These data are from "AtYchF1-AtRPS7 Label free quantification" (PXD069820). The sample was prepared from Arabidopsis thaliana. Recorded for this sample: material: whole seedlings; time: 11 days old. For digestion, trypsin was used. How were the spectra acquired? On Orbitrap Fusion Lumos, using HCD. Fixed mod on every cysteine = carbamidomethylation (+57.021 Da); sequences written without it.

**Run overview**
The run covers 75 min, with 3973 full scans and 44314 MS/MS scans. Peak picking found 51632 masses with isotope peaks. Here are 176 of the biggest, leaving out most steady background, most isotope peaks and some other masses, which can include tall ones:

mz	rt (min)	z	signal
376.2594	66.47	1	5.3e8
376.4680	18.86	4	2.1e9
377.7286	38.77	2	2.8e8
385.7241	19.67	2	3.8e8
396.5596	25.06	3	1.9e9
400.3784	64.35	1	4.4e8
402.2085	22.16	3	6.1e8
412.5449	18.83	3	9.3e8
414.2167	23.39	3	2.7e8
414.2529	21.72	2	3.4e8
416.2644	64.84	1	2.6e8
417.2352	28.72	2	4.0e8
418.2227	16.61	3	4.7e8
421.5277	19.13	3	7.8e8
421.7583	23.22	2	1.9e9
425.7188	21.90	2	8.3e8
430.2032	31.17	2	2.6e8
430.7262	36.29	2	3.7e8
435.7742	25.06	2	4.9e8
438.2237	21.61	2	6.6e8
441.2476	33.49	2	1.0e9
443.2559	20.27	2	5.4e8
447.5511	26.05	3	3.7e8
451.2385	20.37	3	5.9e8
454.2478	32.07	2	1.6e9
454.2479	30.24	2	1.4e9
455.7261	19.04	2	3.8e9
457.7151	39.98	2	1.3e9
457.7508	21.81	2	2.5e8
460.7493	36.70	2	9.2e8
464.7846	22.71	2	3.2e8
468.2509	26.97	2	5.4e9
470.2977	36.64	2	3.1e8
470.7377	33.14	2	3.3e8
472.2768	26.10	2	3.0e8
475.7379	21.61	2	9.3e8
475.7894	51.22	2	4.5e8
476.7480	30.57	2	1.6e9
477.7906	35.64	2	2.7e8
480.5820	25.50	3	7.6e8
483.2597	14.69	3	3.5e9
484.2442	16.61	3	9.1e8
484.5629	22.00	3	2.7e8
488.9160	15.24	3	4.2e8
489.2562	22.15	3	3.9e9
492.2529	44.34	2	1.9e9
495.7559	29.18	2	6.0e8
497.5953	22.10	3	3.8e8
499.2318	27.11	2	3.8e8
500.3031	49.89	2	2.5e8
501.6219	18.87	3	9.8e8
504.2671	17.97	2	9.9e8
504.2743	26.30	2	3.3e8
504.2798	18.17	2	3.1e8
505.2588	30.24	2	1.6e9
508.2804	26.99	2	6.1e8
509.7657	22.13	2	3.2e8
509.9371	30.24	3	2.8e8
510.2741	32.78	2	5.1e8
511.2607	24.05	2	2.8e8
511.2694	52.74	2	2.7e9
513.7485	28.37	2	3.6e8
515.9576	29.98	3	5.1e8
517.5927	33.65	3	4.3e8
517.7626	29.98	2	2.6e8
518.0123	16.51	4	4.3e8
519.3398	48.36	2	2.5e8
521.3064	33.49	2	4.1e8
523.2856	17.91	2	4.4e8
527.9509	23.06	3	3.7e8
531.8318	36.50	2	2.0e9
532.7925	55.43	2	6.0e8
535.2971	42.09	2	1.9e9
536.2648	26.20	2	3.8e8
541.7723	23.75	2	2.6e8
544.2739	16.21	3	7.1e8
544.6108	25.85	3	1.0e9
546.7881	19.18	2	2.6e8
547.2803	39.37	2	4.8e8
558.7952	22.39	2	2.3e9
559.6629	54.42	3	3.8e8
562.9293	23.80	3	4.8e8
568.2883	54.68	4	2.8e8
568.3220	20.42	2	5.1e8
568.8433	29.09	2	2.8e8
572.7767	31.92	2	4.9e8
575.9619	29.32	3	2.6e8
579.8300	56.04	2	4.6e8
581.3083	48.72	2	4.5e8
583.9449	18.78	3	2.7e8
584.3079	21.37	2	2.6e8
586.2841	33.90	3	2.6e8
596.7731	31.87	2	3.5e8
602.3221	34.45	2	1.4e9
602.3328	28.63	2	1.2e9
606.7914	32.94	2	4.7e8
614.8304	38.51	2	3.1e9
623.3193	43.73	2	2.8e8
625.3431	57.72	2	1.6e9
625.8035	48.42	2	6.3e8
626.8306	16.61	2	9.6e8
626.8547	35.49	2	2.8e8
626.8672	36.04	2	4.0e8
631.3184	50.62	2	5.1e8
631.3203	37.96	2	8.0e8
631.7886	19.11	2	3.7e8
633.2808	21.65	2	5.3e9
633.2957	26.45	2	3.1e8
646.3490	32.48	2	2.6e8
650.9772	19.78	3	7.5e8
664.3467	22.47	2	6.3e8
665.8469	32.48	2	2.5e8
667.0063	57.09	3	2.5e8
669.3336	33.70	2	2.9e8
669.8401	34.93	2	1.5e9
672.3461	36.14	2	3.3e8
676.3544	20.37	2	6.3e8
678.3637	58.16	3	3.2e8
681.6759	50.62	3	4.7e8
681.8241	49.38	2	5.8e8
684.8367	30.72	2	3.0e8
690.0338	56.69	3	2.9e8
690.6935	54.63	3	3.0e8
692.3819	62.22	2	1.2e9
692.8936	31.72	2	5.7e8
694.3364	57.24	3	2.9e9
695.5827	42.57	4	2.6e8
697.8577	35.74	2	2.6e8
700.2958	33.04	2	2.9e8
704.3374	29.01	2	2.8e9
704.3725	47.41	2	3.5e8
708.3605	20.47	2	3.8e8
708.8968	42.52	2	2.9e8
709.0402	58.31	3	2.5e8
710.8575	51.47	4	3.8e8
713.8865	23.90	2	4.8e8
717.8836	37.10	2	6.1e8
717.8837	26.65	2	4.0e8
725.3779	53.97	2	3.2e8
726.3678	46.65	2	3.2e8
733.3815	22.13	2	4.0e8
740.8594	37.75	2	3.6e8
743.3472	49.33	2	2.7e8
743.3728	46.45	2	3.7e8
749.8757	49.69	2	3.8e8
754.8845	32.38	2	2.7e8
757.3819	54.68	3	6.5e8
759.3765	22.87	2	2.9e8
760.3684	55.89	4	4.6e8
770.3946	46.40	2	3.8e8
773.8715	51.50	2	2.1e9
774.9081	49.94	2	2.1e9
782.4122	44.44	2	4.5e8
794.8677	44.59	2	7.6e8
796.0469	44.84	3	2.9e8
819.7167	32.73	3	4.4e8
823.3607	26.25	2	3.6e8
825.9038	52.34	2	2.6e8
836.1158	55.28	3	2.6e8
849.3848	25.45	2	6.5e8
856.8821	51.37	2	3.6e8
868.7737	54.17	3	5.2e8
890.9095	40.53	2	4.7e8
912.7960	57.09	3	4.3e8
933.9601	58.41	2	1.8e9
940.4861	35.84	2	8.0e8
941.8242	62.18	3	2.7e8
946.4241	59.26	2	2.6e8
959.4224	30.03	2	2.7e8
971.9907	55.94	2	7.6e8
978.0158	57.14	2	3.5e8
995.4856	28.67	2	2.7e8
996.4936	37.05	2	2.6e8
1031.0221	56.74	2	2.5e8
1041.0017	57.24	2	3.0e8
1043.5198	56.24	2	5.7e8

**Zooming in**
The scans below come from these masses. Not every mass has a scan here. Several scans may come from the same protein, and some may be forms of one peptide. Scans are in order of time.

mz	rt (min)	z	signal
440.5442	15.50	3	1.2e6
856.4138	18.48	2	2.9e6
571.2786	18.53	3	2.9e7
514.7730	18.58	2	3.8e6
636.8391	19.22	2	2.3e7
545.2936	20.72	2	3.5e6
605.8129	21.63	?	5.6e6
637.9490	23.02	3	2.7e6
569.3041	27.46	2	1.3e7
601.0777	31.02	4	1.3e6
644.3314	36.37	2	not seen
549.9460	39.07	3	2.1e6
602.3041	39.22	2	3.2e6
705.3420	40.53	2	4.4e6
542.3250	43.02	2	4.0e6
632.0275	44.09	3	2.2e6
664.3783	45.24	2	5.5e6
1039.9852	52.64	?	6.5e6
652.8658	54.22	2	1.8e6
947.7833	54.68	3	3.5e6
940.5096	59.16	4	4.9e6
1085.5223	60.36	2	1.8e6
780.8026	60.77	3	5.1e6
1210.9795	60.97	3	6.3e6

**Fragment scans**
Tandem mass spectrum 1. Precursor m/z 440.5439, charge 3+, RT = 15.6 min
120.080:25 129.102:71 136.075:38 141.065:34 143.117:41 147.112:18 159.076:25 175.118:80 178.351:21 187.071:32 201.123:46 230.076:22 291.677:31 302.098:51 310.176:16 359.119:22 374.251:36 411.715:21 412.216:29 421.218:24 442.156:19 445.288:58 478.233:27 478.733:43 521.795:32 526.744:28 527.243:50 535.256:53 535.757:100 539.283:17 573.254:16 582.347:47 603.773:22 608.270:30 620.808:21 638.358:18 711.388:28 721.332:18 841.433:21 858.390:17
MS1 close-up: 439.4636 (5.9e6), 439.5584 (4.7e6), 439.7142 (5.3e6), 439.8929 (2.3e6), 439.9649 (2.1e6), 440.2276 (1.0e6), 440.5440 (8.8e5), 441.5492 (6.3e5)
Rank 1: IGYQHIDCASR (0.55) / something else (0.45)
Protein: Aldo-keto reductase family 4 member C11 (AKR4C11, Q9M338), if the peptide is right
What each peak is:
- 136.075: Y immonium
- 143.117: a2
- 175.118: y1
- 573.254: b10²⁺
- 603.773: y10²⁺
- 721.332: y6
- 858.390: y7

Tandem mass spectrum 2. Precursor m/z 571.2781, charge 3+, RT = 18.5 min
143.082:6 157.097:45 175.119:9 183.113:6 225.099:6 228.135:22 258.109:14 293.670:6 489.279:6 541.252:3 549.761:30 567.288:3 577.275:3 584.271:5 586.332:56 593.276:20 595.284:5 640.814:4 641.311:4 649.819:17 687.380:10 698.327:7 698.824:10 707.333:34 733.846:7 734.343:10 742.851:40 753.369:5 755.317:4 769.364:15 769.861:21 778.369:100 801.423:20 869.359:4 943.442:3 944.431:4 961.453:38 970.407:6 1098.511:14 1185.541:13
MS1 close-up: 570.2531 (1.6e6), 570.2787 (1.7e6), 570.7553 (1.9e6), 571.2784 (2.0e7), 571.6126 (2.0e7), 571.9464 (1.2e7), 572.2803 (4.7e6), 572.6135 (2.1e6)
Rank 1: GVAADLSHCNTPSQVR (0.99)
Protein: Malate dehydrogenase, chloroplastic (At3g47520, Q9SN86)
What each peak is:
- 143.082: int(AA)
- 157.097: b2
- 175.119: y1
- 225.099: int(SH)
- 228.135: b3
- 258.109: int(AAD)
- 293.670: y5²⁺
- 489.279: y4
- 541.252: y9-NH3²⁺
- 549.761: y9²⁺
- 584.271: y10-H2O²⁺
- 586.332: y5
- 593.276: y10²⁺
- 640.814: y11-H2O²⁺
- 641.311: y11-NH3²⁺
- 649.819: y11²⁺
- 687.380: y6
- 698.327: y12-H2O²⁺
- 698.824: y12-NH3²⁺
- 707.333: y12²⁺
- 733.846: y13-H2O²⁺
- 734.343: y13-NH3²⁺
- 742.851: y13²⁺
- 769.364: b15²⁺
- 769.861: y14-NH3²⁺
- 778.369: y14²⁺
- 801.423: y7
- 943.442: y8-H2O
- 944.431: y8-NH3
- 961.453: y8
- 1098.511: y9
- 1185.541: y10

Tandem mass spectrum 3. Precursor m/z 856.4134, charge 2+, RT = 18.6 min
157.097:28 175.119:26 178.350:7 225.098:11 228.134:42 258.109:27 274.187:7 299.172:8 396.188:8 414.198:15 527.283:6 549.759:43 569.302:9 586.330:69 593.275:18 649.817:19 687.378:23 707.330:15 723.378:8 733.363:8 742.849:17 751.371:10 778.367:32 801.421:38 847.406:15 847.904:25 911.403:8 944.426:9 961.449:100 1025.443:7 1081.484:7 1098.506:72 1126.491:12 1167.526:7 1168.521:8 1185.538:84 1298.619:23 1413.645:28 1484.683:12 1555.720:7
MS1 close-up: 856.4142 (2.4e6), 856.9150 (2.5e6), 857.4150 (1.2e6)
Same neutral mass as scan 2, at another charge and at about the same time. The peaks in common include that scan's y9, y9²⁺, y10, y10²⁺, y11²⁺, y12²⁺, y13²⁺ and y14²⁺.
Rank 1: GVAADLSHCNTPSQVR (0.99)
Protein: Malate dehydrogenase, chloroplastic (At3g47520, Q9SN86)
What each peak is:
- 157.097: b2
- 175.119: y1
- 225.098: int(SH)
- 228.134: b3
- 258.109: int(AAD)
- 274.187: y2
- 299.172: b4
- 396.188: b5-H2O
- 414.198: b5
- 527.283: b6
- 549.759: y9²⁺
- 569.302: y5-NH3
- 586.330: y5
- 593.275: y10²⁺
- 649.817: y11²⁺
- 687.378: y6
- 707.330: y12²⁺
- 723.378: a8
- 733.363: b8-H2O
- 742.849: y13²⁺
- 751.371: b8
- 778.367: y14²⁺
- 801.421: y7
- 847.406: parent-H2O²⁺
- 847.904: parent-NH3²⁺
- 911.403: b9
- 944.426: y8-NH3
- 961.449: y8
- 1025.443: b10
- 1081.484: y9-NH3
- 1098.506: y9
- 1126.491: b11
- 1167.526: y10-H2O
- 1168.521: y10-NH3
- 1185.538: y10
- 1298.619: y11
- 1413.645: y12
- 1484.683: y13
- 1555.720: y14

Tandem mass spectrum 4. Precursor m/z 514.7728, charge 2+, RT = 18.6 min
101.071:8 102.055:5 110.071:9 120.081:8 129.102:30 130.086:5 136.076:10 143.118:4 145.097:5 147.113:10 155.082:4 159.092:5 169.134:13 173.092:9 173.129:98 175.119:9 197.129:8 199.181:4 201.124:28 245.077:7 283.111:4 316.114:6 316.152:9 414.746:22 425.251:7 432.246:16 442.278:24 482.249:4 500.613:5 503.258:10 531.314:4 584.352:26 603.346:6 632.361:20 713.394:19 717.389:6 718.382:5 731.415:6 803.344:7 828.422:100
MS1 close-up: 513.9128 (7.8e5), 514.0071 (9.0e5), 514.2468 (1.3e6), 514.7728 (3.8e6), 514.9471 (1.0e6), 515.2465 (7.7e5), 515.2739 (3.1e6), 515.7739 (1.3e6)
Rank 1: LSDEPKPSR (0.55) / something else (0.45)
Protein: histone deacetylase (AT9943_LOCUS12739, A0A7G2EV63), if the peptide is right
What each peak is:
- 102.055: E immonium
- 173.129: a2
- 175.119: y1
- 201.124: b2
- 245.077: int(DE)
- 316.152: b3
- 584.352: y5
- 713.394: y6
- 828.422: y7

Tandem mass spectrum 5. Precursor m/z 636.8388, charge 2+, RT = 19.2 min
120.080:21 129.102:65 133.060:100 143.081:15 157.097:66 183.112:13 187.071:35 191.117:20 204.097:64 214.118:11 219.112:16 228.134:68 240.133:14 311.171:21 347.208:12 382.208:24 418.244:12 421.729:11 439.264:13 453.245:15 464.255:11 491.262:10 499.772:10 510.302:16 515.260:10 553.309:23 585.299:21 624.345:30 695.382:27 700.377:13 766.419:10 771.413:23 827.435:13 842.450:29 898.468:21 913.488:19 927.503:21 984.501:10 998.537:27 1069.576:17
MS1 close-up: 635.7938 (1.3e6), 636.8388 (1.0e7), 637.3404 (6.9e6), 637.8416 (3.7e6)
Rank 1: GVAFANKPAAAAAN (0.99)
Protein: Malate dehydrogenase, chloroplastic (At3g47520, Q9SN86)
What each peak is:
- 120.080: F immonium
- 129.102: a2
- 133.060: y1
- 143.081: int(AA)
- 157.097: b2
- 187.071: y2-NH3
- 191.117: int(AF-CO)
- 204.097: y2
- 214.118: int(AAA)
- 219.112: int(AF)
- 228.134: b3
- 240.133: int(PAA)
- 311.171: int(PAAA)
- 382.208: int(PAAAA)
- 453.245: int(PAAAAA)
- 464.255: b10²⁺
- 491.262: b11-NH3²⁺
- 499.772: b11²⁺
- 585.299: y7
- 827.435: y9
- 898.468: y10
- 927.503: b10
- 998.537: b11
- 1069.576: b12

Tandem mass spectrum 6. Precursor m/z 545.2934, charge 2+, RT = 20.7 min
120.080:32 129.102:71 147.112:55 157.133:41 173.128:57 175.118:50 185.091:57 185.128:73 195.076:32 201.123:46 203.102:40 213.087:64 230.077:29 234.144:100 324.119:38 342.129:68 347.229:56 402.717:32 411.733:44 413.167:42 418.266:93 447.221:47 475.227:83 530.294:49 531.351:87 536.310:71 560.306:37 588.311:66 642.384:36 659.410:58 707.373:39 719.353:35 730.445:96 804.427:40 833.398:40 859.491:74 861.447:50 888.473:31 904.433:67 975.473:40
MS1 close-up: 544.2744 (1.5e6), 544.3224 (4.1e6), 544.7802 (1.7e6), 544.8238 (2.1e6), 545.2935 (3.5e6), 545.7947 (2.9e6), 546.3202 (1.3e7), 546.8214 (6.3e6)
Rank 1: ETEAQLALSK (0.99)
Protein: MICOS complex subunit MIC60, mitochondrial (MIC60, Q9ASV5)
What each peak is:
- 129.102: y1-H2O
- 147.112: y1
- 157.133: int(LA-CO)
- 173.128: int(LS-CO)
- 185.128: int(LA)
- 201.123: int(LS)
- 203.102: a2
- 213.087: b2-H2O
- 234.144: y2
- 342.129: b3-H2O
- 347.229: y3
- 413.167: b4-H2O
- 418.266: y4
- 531.351: y5
- 642.384: y6-NH3
- 659.410: y6
- 730.445: y7
- 859.491: y8
Looks chimeric with: DNGPFINGEK/2 at m/z 545.76, with b2 230.077, y4 447.221, y5 560.306, y6 707.373, y7 804.427, y8 861.447

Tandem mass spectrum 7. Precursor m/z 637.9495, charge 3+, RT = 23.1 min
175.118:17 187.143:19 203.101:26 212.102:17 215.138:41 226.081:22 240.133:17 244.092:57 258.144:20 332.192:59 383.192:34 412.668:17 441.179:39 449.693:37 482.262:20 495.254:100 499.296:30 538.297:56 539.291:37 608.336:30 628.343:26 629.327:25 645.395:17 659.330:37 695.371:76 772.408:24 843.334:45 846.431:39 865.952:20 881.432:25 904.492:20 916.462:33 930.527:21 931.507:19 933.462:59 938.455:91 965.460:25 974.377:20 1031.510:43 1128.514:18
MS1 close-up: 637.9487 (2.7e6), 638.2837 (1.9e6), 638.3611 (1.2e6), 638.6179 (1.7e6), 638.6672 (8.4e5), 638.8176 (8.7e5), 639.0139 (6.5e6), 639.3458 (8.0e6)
Rank 1: GGDFTHGNGMGGESIYGQK (0.90)
Protein: Peptidyl-prolyl cis-trans isomerase CYP19-4 (CYP19-4, Q8LDP4)
What each peak is:
- 226.081: int(GGE-H2O)
- 244.092: int(GGE)
- 258.144: y2-NH3
- 332.192: y3
- 495.254: y4
- 608.336: y5
- 695.371: y6
- 843.334: b9
- 881.432: y8
- 938.455: y9
- 974.377: b10

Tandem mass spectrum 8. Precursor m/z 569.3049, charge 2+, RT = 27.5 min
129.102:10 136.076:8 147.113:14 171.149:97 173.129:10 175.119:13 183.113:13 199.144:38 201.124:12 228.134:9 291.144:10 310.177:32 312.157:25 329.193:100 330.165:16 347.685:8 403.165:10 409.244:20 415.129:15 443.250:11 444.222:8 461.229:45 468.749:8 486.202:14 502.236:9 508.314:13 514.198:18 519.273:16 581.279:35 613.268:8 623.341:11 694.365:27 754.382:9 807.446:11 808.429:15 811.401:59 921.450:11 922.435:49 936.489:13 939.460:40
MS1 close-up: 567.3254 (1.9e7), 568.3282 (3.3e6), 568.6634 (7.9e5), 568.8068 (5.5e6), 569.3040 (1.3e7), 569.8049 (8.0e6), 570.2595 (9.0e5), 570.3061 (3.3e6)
Rank 1: VVQGMDVVYK (0.99)
Protein: Peptidyl-prolyl cis-trans isomerase CYP19-4 (CYP19-4, Q8LDP4)
What each peak is:
- 129.102: y1-H2O
- 136.076: Y immonium
- 147.113: y1
- 171.149: a2
- 199.144: b2
- 228.134: int(VQ)
- 310.177: y2
- 403.165: int(GMDV)
- 409.244: y3
- 461.229: y8-H2O²⁺
- 508.314: y4
- 613.268: b6-NH3
- 623.341: y5
- 754.382: y6
- 811.401: y7
- 921.450: y8-H2O
- 922.435: y8-NH3
- 939.460: y8

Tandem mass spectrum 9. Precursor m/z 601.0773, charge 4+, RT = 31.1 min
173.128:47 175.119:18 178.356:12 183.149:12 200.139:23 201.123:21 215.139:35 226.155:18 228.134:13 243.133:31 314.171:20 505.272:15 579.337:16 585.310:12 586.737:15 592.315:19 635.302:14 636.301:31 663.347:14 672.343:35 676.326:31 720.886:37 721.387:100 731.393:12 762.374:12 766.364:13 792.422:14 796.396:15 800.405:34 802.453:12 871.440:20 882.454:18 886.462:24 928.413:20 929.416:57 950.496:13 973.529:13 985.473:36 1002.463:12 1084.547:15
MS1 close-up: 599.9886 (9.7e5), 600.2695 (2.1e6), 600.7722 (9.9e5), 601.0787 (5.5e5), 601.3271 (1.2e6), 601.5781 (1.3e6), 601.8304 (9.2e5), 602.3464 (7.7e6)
Rank 1: LEAVPKPGDSPIIVNAQSSSVHR (0.90)
Protein: MICOS complex subunit MIC60, mitochondrial (MIC60, Q9ASV5)
What each peak is:
- 175.119: y1
- 215.139: a2
- 243.133: b2
- 314.171: b3
- 585.310: y5
- 672.343: y6
- 800.405: y7
- 871.440: y8
- 882.454: y17²⁺
- 985.473: y9
- 1084.547: y10

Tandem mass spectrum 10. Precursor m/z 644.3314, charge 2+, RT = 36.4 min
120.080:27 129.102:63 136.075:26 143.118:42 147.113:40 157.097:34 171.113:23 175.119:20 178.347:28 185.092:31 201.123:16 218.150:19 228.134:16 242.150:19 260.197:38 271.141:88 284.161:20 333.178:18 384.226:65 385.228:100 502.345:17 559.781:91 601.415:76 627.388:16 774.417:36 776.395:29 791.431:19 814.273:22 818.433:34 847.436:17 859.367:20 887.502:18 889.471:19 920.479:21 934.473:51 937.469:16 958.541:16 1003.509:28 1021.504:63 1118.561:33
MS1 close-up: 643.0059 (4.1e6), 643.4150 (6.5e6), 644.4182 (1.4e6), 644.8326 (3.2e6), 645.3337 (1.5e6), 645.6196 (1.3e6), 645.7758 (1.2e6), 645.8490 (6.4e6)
Rank 1: [Carbamyl]-IQNAGTEVVDAK (0.90)
Protein: Malate dehydrogenase, chloroplastic (At3g47520, Q9SN86)
What each peak is:
- 129.102: a1
- 147.113: y1
- 157.097: b1
- 201.123: y2-NH3
- 218.150: y2
- 333.178: y3
- 818.433: y8
- 889.471: y9
- 937.469: b9-H2O
- 1003.509: y10

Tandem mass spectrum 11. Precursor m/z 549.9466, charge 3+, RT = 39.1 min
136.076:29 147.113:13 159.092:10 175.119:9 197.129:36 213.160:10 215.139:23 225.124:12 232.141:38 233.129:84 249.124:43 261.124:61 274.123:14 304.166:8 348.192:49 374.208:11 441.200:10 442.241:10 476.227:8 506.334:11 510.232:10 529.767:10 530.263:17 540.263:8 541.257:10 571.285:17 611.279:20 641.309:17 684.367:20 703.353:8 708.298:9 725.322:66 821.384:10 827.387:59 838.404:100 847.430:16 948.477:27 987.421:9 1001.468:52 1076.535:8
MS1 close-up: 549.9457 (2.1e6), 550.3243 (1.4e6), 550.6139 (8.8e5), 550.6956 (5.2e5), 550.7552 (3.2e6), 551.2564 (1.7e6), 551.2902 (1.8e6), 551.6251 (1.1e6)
Rank 1: EIDTLQTYLEGTHK (0.99)
Protein: MICOS complex subunit MIC60, mitochondrial (MIC60, Q9ASV5)
What each peak is:
- 136.076: Y immonium
- 147.113: y1
- 215.139: a2
- 225.124: b2-H2O
- 441.200: b4-H2O
- 442.241: y4
- 529.767: y9-H2O²⁺
- 530.263: y9-NH3²⁺
- 571.285: y5
- 684.367: y6
- 703.353: y12²⁺
- 847.430: y7
- 948.477: y8
- 1076.535: y9
Looks chimeric with: LCWTAMYR/2 at m/z 550.76, with y1 175.119, b2 274.123, y4 540.263, y5 641.309, y6 827.387, y7 987.421

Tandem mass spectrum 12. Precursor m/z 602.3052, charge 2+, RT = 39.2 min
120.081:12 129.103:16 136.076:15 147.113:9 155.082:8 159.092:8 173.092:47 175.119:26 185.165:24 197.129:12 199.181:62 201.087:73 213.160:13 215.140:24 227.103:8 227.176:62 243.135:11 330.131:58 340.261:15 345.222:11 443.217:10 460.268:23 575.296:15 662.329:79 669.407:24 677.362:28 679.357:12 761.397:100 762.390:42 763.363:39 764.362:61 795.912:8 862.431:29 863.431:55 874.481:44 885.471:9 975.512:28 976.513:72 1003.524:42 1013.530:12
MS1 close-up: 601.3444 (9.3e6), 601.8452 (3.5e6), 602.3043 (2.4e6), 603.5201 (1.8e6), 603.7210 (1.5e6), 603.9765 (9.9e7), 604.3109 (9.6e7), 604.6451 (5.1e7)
Rank 1: AEEIVSDWVR (0.99)
Protein: MICOS complex subunit MIC60, mitochondrial (MIC60, Q9ASV5)
What each peak is:
- 159.092: W immonium
- 173.092: a2
- 175.119: y1
- 185.165: int(IV-CO)
- 201.087: b2
- 213.160: int(IV)
- 215.140: int(EI-CO)
- 243.135: int(EI)
- 330.131: b3
- 443.217: b4
- 460.268: y3
- 575.296: y4
- 662.329: y5
- 761.397: y6
- 874.481: y7
- 1003.524: y8

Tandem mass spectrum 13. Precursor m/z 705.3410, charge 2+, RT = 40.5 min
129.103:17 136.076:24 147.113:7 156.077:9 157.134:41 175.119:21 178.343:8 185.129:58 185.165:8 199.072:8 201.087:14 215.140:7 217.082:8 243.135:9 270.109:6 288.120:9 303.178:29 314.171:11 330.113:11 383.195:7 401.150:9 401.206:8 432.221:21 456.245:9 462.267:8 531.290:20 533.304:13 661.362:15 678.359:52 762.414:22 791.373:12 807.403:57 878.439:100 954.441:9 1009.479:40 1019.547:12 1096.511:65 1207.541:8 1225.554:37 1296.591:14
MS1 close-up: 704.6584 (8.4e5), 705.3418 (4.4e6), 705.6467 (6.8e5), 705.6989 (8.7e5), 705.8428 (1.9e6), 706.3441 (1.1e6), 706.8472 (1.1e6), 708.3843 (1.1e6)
Rank 1: LAESMAEFVEQR (0.99)
Protein: Probable dolichyl-diphosphooligosaccharide--protein glycosyltransferase subunit 3B (OST3B, Q9SYB5)
What each peak is:
- 157.134: a2
- 175.119: y1
- 185.129: b2
- 199.072: int(ES-H2O)
- 201.087: int(AE)
- 217.082: int(ES)
- 270.109: int(AES-H2O)
- 288.120: int(AES)
- 303.178: y2
- 314.171: b3
- 383.195: b4-H2O
- 401.206: b4
- 432.221: y3
- 531.290: y4
- 678.359: y5
- 807.403: y6
- 878.439: y7
- 1009.479: y8
- 1096.511: y9
- 1207.541: y10-H2O
- 1225.554: y10
- 1296.591: y11

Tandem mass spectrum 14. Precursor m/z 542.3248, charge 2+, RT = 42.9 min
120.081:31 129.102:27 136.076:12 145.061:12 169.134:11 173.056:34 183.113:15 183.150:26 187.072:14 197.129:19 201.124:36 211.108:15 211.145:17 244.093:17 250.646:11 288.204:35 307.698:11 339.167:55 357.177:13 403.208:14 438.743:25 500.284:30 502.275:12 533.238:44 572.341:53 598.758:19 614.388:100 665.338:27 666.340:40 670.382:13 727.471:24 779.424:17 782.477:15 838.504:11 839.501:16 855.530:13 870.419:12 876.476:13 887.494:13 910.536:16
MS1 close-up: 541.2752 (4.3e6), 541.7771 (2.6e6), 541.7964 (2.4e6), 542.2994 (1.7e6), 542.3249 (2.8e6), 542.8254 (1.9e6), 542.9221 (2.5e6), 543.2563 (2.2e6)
Rank 1: EVQLPGSLLK (0.45) / EVQIPGSLLK (0.45)
Protein: MICOS complex subunit MIC60, mitochondrial (MIC60, Q9ASV5)
What each peak is (best match):
- 129.102: y1-H2O
- 201.124: a2
- 211.108: b2-H2O
- 307.698: y6²⁺
- 339.167: b3-H2O
- 357.177: b3
- 614.388: y6
- 727.471: y7
- 838.504: y8-NH3
- 855.530: y8

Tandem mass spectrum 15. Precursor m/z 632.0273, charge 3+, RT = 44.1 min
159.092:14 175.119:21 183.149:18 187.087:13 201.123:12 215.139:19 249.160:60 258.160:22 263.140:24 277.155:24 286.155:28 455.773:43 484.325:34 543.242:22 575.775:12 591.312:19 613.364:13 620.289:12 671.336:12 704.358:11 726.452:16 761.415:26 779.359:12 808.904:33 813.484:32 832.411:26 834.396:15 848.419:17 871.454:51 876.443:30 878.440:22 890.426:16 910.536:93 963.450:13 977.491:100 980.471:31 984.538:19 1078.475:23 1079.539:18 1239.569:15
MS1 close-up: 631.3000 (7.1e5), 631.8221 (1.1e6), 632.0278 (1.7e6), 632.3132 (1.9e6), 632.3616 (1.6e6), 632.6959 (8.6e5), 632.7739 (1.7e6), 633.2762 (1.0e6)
Rank 1: SLKPTATGDIPSLEPVLR (0.90)
Protein: Heparanase-like protein 1 (At5g07830, Q9FF10)
What each peak is:
- 175.119: y1
- 201.123: b2
- 455.773: y8²⁺
- 484.325: y4
- 543.242: int(PTATGD)
- 613.364: y5
- 726.452: y6
- 813.484: y7
- 871.454: b9
- 910.536: y8
- 984.538: b10

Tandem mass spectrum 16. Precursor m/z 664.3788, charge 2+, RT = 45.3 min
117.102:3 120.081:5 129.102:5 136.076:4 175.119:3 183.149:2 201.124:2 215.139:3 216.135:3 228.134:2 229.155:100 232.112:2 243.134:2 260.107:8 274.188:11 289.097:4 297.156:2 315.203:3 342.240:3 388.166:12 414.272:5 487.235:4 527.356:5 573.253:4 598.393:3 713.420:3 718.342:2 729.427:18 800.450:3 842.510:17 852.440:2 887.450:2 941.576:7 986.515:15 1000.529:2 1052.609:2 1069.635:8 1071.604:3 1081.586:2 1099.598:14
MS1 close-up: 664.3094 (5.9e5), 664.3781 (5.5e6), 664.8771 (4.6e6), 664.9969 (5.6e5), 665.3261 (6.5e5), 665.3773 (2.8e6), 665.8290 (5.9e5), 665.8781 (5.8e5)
Rank 1: SKVVIADSGELPL (0.99)
Protein: Peptidyl-prolyl cis-trans isomerase CYP19-4 (CYP19-4, Q8LDP4)
What each peak is:
- 215.139: int(EL-CO)
- 216.135: b2
- 229.155: y2
- 243.134: int(EL)
- 315.203: b3
- 342.240: y3
- 414.272: b4
- 527.356: b5
- 598.393: b6
- 713.420: b7
- 800.450: b8
- 986.515: b10
- 1071.604: a11
- 1081.586: b11-H2O
- 1099.598: b11
Looks chimeric with: VCQVIGAIVDVR/2 at m/z 664.87, with y1 175.119, b2 260.107, y2 274.188, b3 388.166, b4 487.235, y7 729.427, y8 842.510, y9 941.576, y10 1069.635

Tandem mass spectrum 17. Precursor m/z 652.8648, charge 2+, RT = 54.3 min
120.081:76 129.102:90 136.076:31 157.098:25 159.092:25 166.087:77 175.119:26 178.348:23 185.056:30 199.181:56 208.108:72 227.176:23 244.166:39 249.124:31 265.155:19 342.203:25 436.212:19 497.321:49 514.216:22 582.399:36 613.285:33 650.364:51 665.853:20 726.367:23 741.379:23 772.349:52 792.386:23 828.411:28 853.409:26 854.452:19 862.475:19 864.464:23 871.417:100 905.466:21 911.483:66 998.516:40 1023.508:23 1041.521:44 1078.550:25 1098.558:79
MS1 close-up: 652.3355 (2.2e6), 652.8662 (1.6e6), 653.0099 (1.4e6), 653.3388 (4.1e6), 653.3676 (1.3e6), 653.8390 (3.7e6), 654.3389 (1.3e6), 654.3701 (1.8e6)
Rank 1: LIDVDVPVIGGHA (0.70) / something else (0.30)
Protein: Malate dehydrogenase, chloroplastic (At3g47520, Q9SN86), if the peptide is right
What each peak is:
- 199.181: a2
- 227.176: b2
- 342.203: b3
- 650.364: y7
- 864.464: y9
- 1078.550: y11

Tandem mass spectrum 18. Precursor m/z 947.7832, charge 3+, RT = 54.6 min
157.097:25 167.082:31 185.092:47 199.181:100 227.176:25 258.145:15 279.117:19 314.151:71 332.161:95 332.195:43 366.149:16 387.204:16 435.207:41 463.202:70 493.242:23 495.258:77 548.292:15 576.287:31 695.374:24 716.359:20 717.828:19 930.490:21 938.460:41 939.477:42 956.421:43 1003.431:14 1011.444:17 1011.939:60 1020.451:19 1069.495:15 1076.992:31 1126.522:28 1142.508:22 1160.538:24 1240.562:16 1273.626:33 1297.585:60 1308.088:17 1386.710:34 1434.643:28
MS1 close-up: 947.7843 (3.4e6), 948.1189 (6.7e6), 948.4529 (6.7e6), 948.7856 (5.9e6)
Compared with scan 7, this peptide measures about 929.50 Da heavier. The peaks in common include scan 7's y3, y4, y6 and y9.
Rank 1: IIPSFMIQGGDFTHGNGMGGESIYGQK (0.99)
Protein: Peptidyl-prolyl cis-trans isomerase CYP19-4 (CYP19-4, Q8LDP4)
What each peak is:
- 157.097: int(PS-CO)
- 167.082: int(PS-H2O)
- 185.092: int(PS)
- 199.181: a2
- 227.176: b2
- 258.145: y2-NH3
- 279.117: int(FM)
- 314.151: int(PSF-H2O)
- 332.161: int(PSF)
- 332.195: y3
- 366.149: int(SFM)
- 463.202: int(PSFM)
- 495.258: y4
- 576.287: int(PSFMI)
- 695.374: y6
- 717.828: y14²⁺
- 938.460: y9
- 956.421: y19²⁺
- 1011.444: y20-H2O²⁺
- 1011.939: y20-NH3²⁺
- 1020.451: y20²⁺
- 1069.495: y10
- 1076.992: y21²⁺
- 1126.522: y11
- 1142.508: y22²⁺
- 1240.562: y12
- 1297.585: y13
- 1308.088: y25²⁺
- 1434.643: y14

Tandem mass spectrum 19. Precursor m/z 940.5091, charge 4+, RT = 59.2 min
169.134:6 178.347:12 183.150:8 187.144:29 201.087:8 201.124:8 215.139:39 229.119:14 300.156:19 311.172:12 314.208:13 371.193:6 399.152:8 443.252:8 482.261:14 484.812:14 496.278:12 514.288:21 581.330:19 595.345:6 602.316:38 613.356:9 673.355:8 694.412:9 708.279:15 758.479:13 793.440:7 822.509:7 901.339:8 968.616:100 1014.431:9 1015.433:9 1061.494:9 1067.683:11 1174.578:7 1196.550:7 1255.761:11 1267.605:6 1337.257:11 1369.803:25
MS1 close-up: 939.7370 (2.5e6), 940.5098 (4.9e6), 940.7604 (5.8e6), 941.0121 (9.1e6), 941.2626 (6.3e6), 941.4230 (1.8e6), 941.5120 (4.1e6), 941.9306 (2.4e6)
Rank 1: TLVEAVAENCPNAFIHIISNPVNSTVPIAAEVLKK (0.90)
Protein: Malate dehydrogenase, chloroplastic (At3g47520, Q9SN86)
What each peak is:
- 187.144: a2
- 201.087: int(EA)
- 201.124: int(IS)
- 215.139: b2
- 229.119: int(VE)
- 300.156: int(VEA)
- 311.172: int(NPV)
- 314.208: b3
- 371.193: int(EAVA)
- 443.252: b4
- 482.261: int(PIAAE)
- 484.812: y9²⁺
- 496.278: b5-H2O
- 514.288: b5
- 581.330: int(PIAAEV)
- 595.345: b6-H2O
- 613.356: b6
- 758.479: y7
- 968.616: y9
- 1067.683: y10
- 1255.761: y12
- 1369.803: y13

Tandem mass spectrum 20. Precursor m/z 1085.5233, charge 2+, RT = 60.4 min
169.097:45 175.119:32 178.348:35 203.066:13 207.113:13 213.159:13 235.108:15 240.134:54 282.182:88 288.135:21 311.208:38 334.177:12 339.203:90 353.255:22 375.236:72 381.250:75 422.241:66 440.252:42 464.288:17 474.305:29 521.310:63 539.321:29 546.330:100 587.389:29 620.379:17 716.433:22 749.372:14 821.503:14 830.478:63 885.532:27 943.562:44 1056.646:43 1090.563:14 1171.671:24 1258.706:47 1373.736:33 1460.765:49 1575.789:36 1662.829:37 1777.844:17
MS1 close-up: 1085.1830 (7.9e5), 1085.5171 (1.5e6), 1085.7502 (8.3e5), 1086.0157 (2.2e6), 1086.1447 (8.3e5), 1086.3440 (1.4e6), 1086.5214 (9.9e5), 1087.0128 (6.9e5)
Rank 1: ASFSDSDSDSDLLNELVSLR (0.90)
Protein: Probable dolichyl-diphosphooligosaccharide--protein glycosyltransferase subunit 3B (OST3B, Q9SYB5)
What each peak is:
- 175.119: y1
- 288.135: b3-H2O
- 375.236: y3
- 474.305: y4
- 587.389: y5
- 716.433: y6
- 830.478: y7
- 943.562: y8
- 1056.646: y9
- 1171.671: y10
- 1258.706: y11
- 1373.736: y12
- 1460.765: y13
- 1575.789: y14
- 1662.829: y15
- 1777.844: y16

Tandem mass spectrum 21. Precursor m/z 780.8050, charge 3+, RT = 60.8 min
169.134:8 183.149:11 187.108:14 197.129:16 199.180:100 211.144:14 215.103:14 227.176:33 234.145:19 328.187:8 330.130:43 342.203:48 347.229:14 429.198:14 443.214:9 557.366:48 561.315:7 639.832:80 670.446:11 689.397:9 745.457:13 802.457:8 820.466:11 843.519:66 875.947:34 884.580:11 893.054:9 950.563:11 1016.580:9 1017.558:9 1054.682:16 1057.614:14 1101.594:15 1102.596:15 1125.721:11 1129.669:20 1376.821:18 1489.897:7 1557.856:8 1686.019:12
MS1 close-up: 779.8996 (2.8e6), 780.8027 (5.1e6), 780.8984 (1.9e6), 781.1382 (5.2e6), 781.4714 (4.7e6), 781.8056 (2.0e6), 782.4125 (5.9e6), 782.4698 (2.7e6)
Rank 1: LIDVDVPVIGGHAGITILPLLSK (0.99)
Protein: Malate dehydrogenase, chloroplastic (At3g47520, Q9SN86)
What each peak is:
- 169.134: int(VP-CO)
- 183.149: int(LP-CO)
- 187.108: int(DV-CO)
- 197.129: int(VP)
- 199.180: a2
- 211.144: int(LP)
- 215.103: int(DV)
- 227.176: b2
- 234.145: y2
- 328.187: int(IDV)
- 330.130: int(DVD)
- 342.203: b3
- 347.229: y3
- 429.198: int(DVDV)
- 443.214: int(IDVD)
- 557.366: y5
- 561.315: int(PVIGGH)
- 670.446: y6
- 745.457: y15²⁺
- 843.519: y17²⁺
- 884.580: y8
- 893.054: y18²⁺
- 950.563: y19²⁺
- 1054.682: y10
- 1057.614: y21²⁺
- 1125.721: y11
- 1376.821: y14
- 1489.897: y15
- 1557.856: b16
- 1686.019: y17

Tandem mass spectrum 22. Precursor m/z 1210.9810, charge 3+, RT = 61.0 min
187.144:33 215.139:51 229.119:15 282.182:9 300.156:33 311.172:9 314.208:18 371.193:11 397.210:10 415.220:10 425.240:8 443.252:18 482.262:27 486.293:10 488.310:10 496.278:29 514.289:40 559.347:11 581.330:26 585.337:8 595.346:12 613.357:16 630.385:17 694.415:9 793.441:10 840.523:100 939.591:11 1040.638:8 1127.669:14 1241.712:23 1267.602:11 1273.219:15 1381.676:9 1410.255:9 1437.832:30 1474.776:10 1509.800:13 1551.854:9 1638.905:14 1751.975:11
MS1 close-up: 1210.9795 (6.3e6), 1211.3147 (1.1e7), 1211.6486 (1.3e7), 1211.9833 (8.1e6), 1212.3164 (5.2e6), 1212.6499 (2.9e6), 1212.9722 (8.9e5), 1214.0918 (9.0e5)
Against scan 19, the neutral mass is about 128.09 Da lighter. The peaks in common include that scan's b2, b3, b4, b5 and b6. Moved by the same mass: scan 19's y7 to 630.385 (y6 here), y9 to 840.523 (y8 here), y10 to 939.591 (y9 here), y12 to 1127.669 (y11 here), y13 to 1241.712 (y12 here).
Rank 1: TLVEAVAENCPNAFIHIISNPVNSTVPIAAEVLK (0.99)
Protein: Malate dehydrogenase, chloroplastic (At3g47520, Q9SN86)
What each peak is:
- 187.144: a2
- 215.139: b2
- 229.119: int(VE)
- 282.182: int(PIA)
- 300.156: int(VEA)
- 311.172: int(NPV)
- 314.208: b3
- 371.193: int(EAVA)
- 425.240: b4-H2O
- 443.252: b4
- 482.262: int(PIAAE)
- 486.293: a5
- 488.310: y4
- 496.278: b5-H2O
- 514.289: b5
- 559.347: y5
- 581.330: int(PIAAEV)
- 595.346: b6-H2O
- 613.357: b6
- 630.385: y6
- 840.523: y8
- 939.591: y9
- 1040.638: y10
- 1127.669: y11
- 1241.712: y12
- 1437.832: y14
- 1509.800: y28²⁺
- 1638.905: y16

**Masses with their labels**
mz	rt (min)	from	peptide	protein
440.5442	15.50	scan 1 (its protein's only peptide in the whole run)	IGYQHIDCASR (uncertain)	AKR4C11, if the peptide is right (rests on one peptide)
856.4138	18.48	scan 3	GVAADLSHCNTPSQVR	At3g47520
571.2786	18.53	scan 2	GVAADLSHCNTPSQVR	At3g47520
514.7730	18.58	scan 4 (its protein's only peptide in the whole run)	LSDEPKPSR (uncertain)	histone deacetylase (A0A7G2EV63), if the peptide is right (rests on one peptide)
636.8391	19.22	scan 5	GVAFANKPAAAAAN	At3g47520
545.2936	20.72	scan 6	ETEAQLALSK	MIC60
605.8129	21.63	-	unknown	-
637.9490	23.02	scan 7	GGDFTHGNGMGGESIYGQK	CYP19-4
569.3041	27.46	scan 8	VVQGMDVVYK	CYP19-4
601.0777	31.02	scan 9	LEAVPKPGDSPIIVNAQSSSVHR	MIC60
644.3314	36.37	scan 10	[Carbamyl]-IQNAGTEVVDAK	At3g47520
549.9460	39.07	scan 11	EIDTLQTYLEGTHK	MIC60
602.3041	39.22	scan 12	AEEIVSDWVR	MIC60
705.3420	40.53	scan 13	LAESMAEFVEQR	OST3B
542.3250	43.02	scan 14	EVQLPGSLLK (I or L uncertain)	MIC60
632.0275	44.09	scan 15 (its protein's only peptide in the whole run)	SLKPTATGDIPSLEPVLR	At5g07830 (rests on one peptide)
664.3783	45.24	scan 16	SKVVIADSGELPL	CYP19-4
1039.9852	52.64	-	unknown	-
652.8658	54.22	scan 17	LIDVDVPVIGGHA (uncertain)	At3g47520, if the peptide is right
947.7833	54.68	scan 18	IIPSFMIQGGDFTHGNGMGGESIYGQK	CYP19-4
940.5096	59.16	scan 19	TLVEAVAENCPNAFIHIISNPVNSTVPIAAEVLKK	At3g47520
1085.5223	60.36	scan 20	ASFSDSDSDSDLLNELVSLR	OST3B
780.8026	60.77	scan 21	LIDVDVPVIGGHAGITILPLLSK	At3g47520
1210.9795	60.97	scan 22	TLVEAVAENCPNAFIHIISNPVNSTVPIAAEVLK	At3g47520

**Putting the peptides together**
- Scans 2, 3, 5, 10, 19, 21 and 22: 6 peptides of Malate dehydrogenase, chloroplastic (At3g47520, Q9SN86). These scans cover residues 121-136, 181-215, 247-269, 288-299 and 390-403 of its 403 residues. Scan 17 may belong here too.
- Scans 6, 9, 11, 12 and 14: 5 peptides of MICOS complex subunit MIC60, mitochondrial (MIC60, Q9ASV5). These scans cover residues 223-245, 270-279, 414-423, 497-510 and 616-625 of its 650 residues.
- Scans 7, 8, 16 and 18: 4 peptides of Peptidyl-prolyl cis-trans isomerase CYP19-4 (CYP19-4, Q8LDP4). These scans cover residues 91-117, 167-176 and 189-201 of its 201 residues.
- Scans 13 and 20: 2 peptides of Probable dolichyl-diphosphooligosaccharide--protein glycosyltransferase subunit 3B (OST3B, Q9SYB5). These scans cover residues 23-42 and 165-176 of its 346 residues.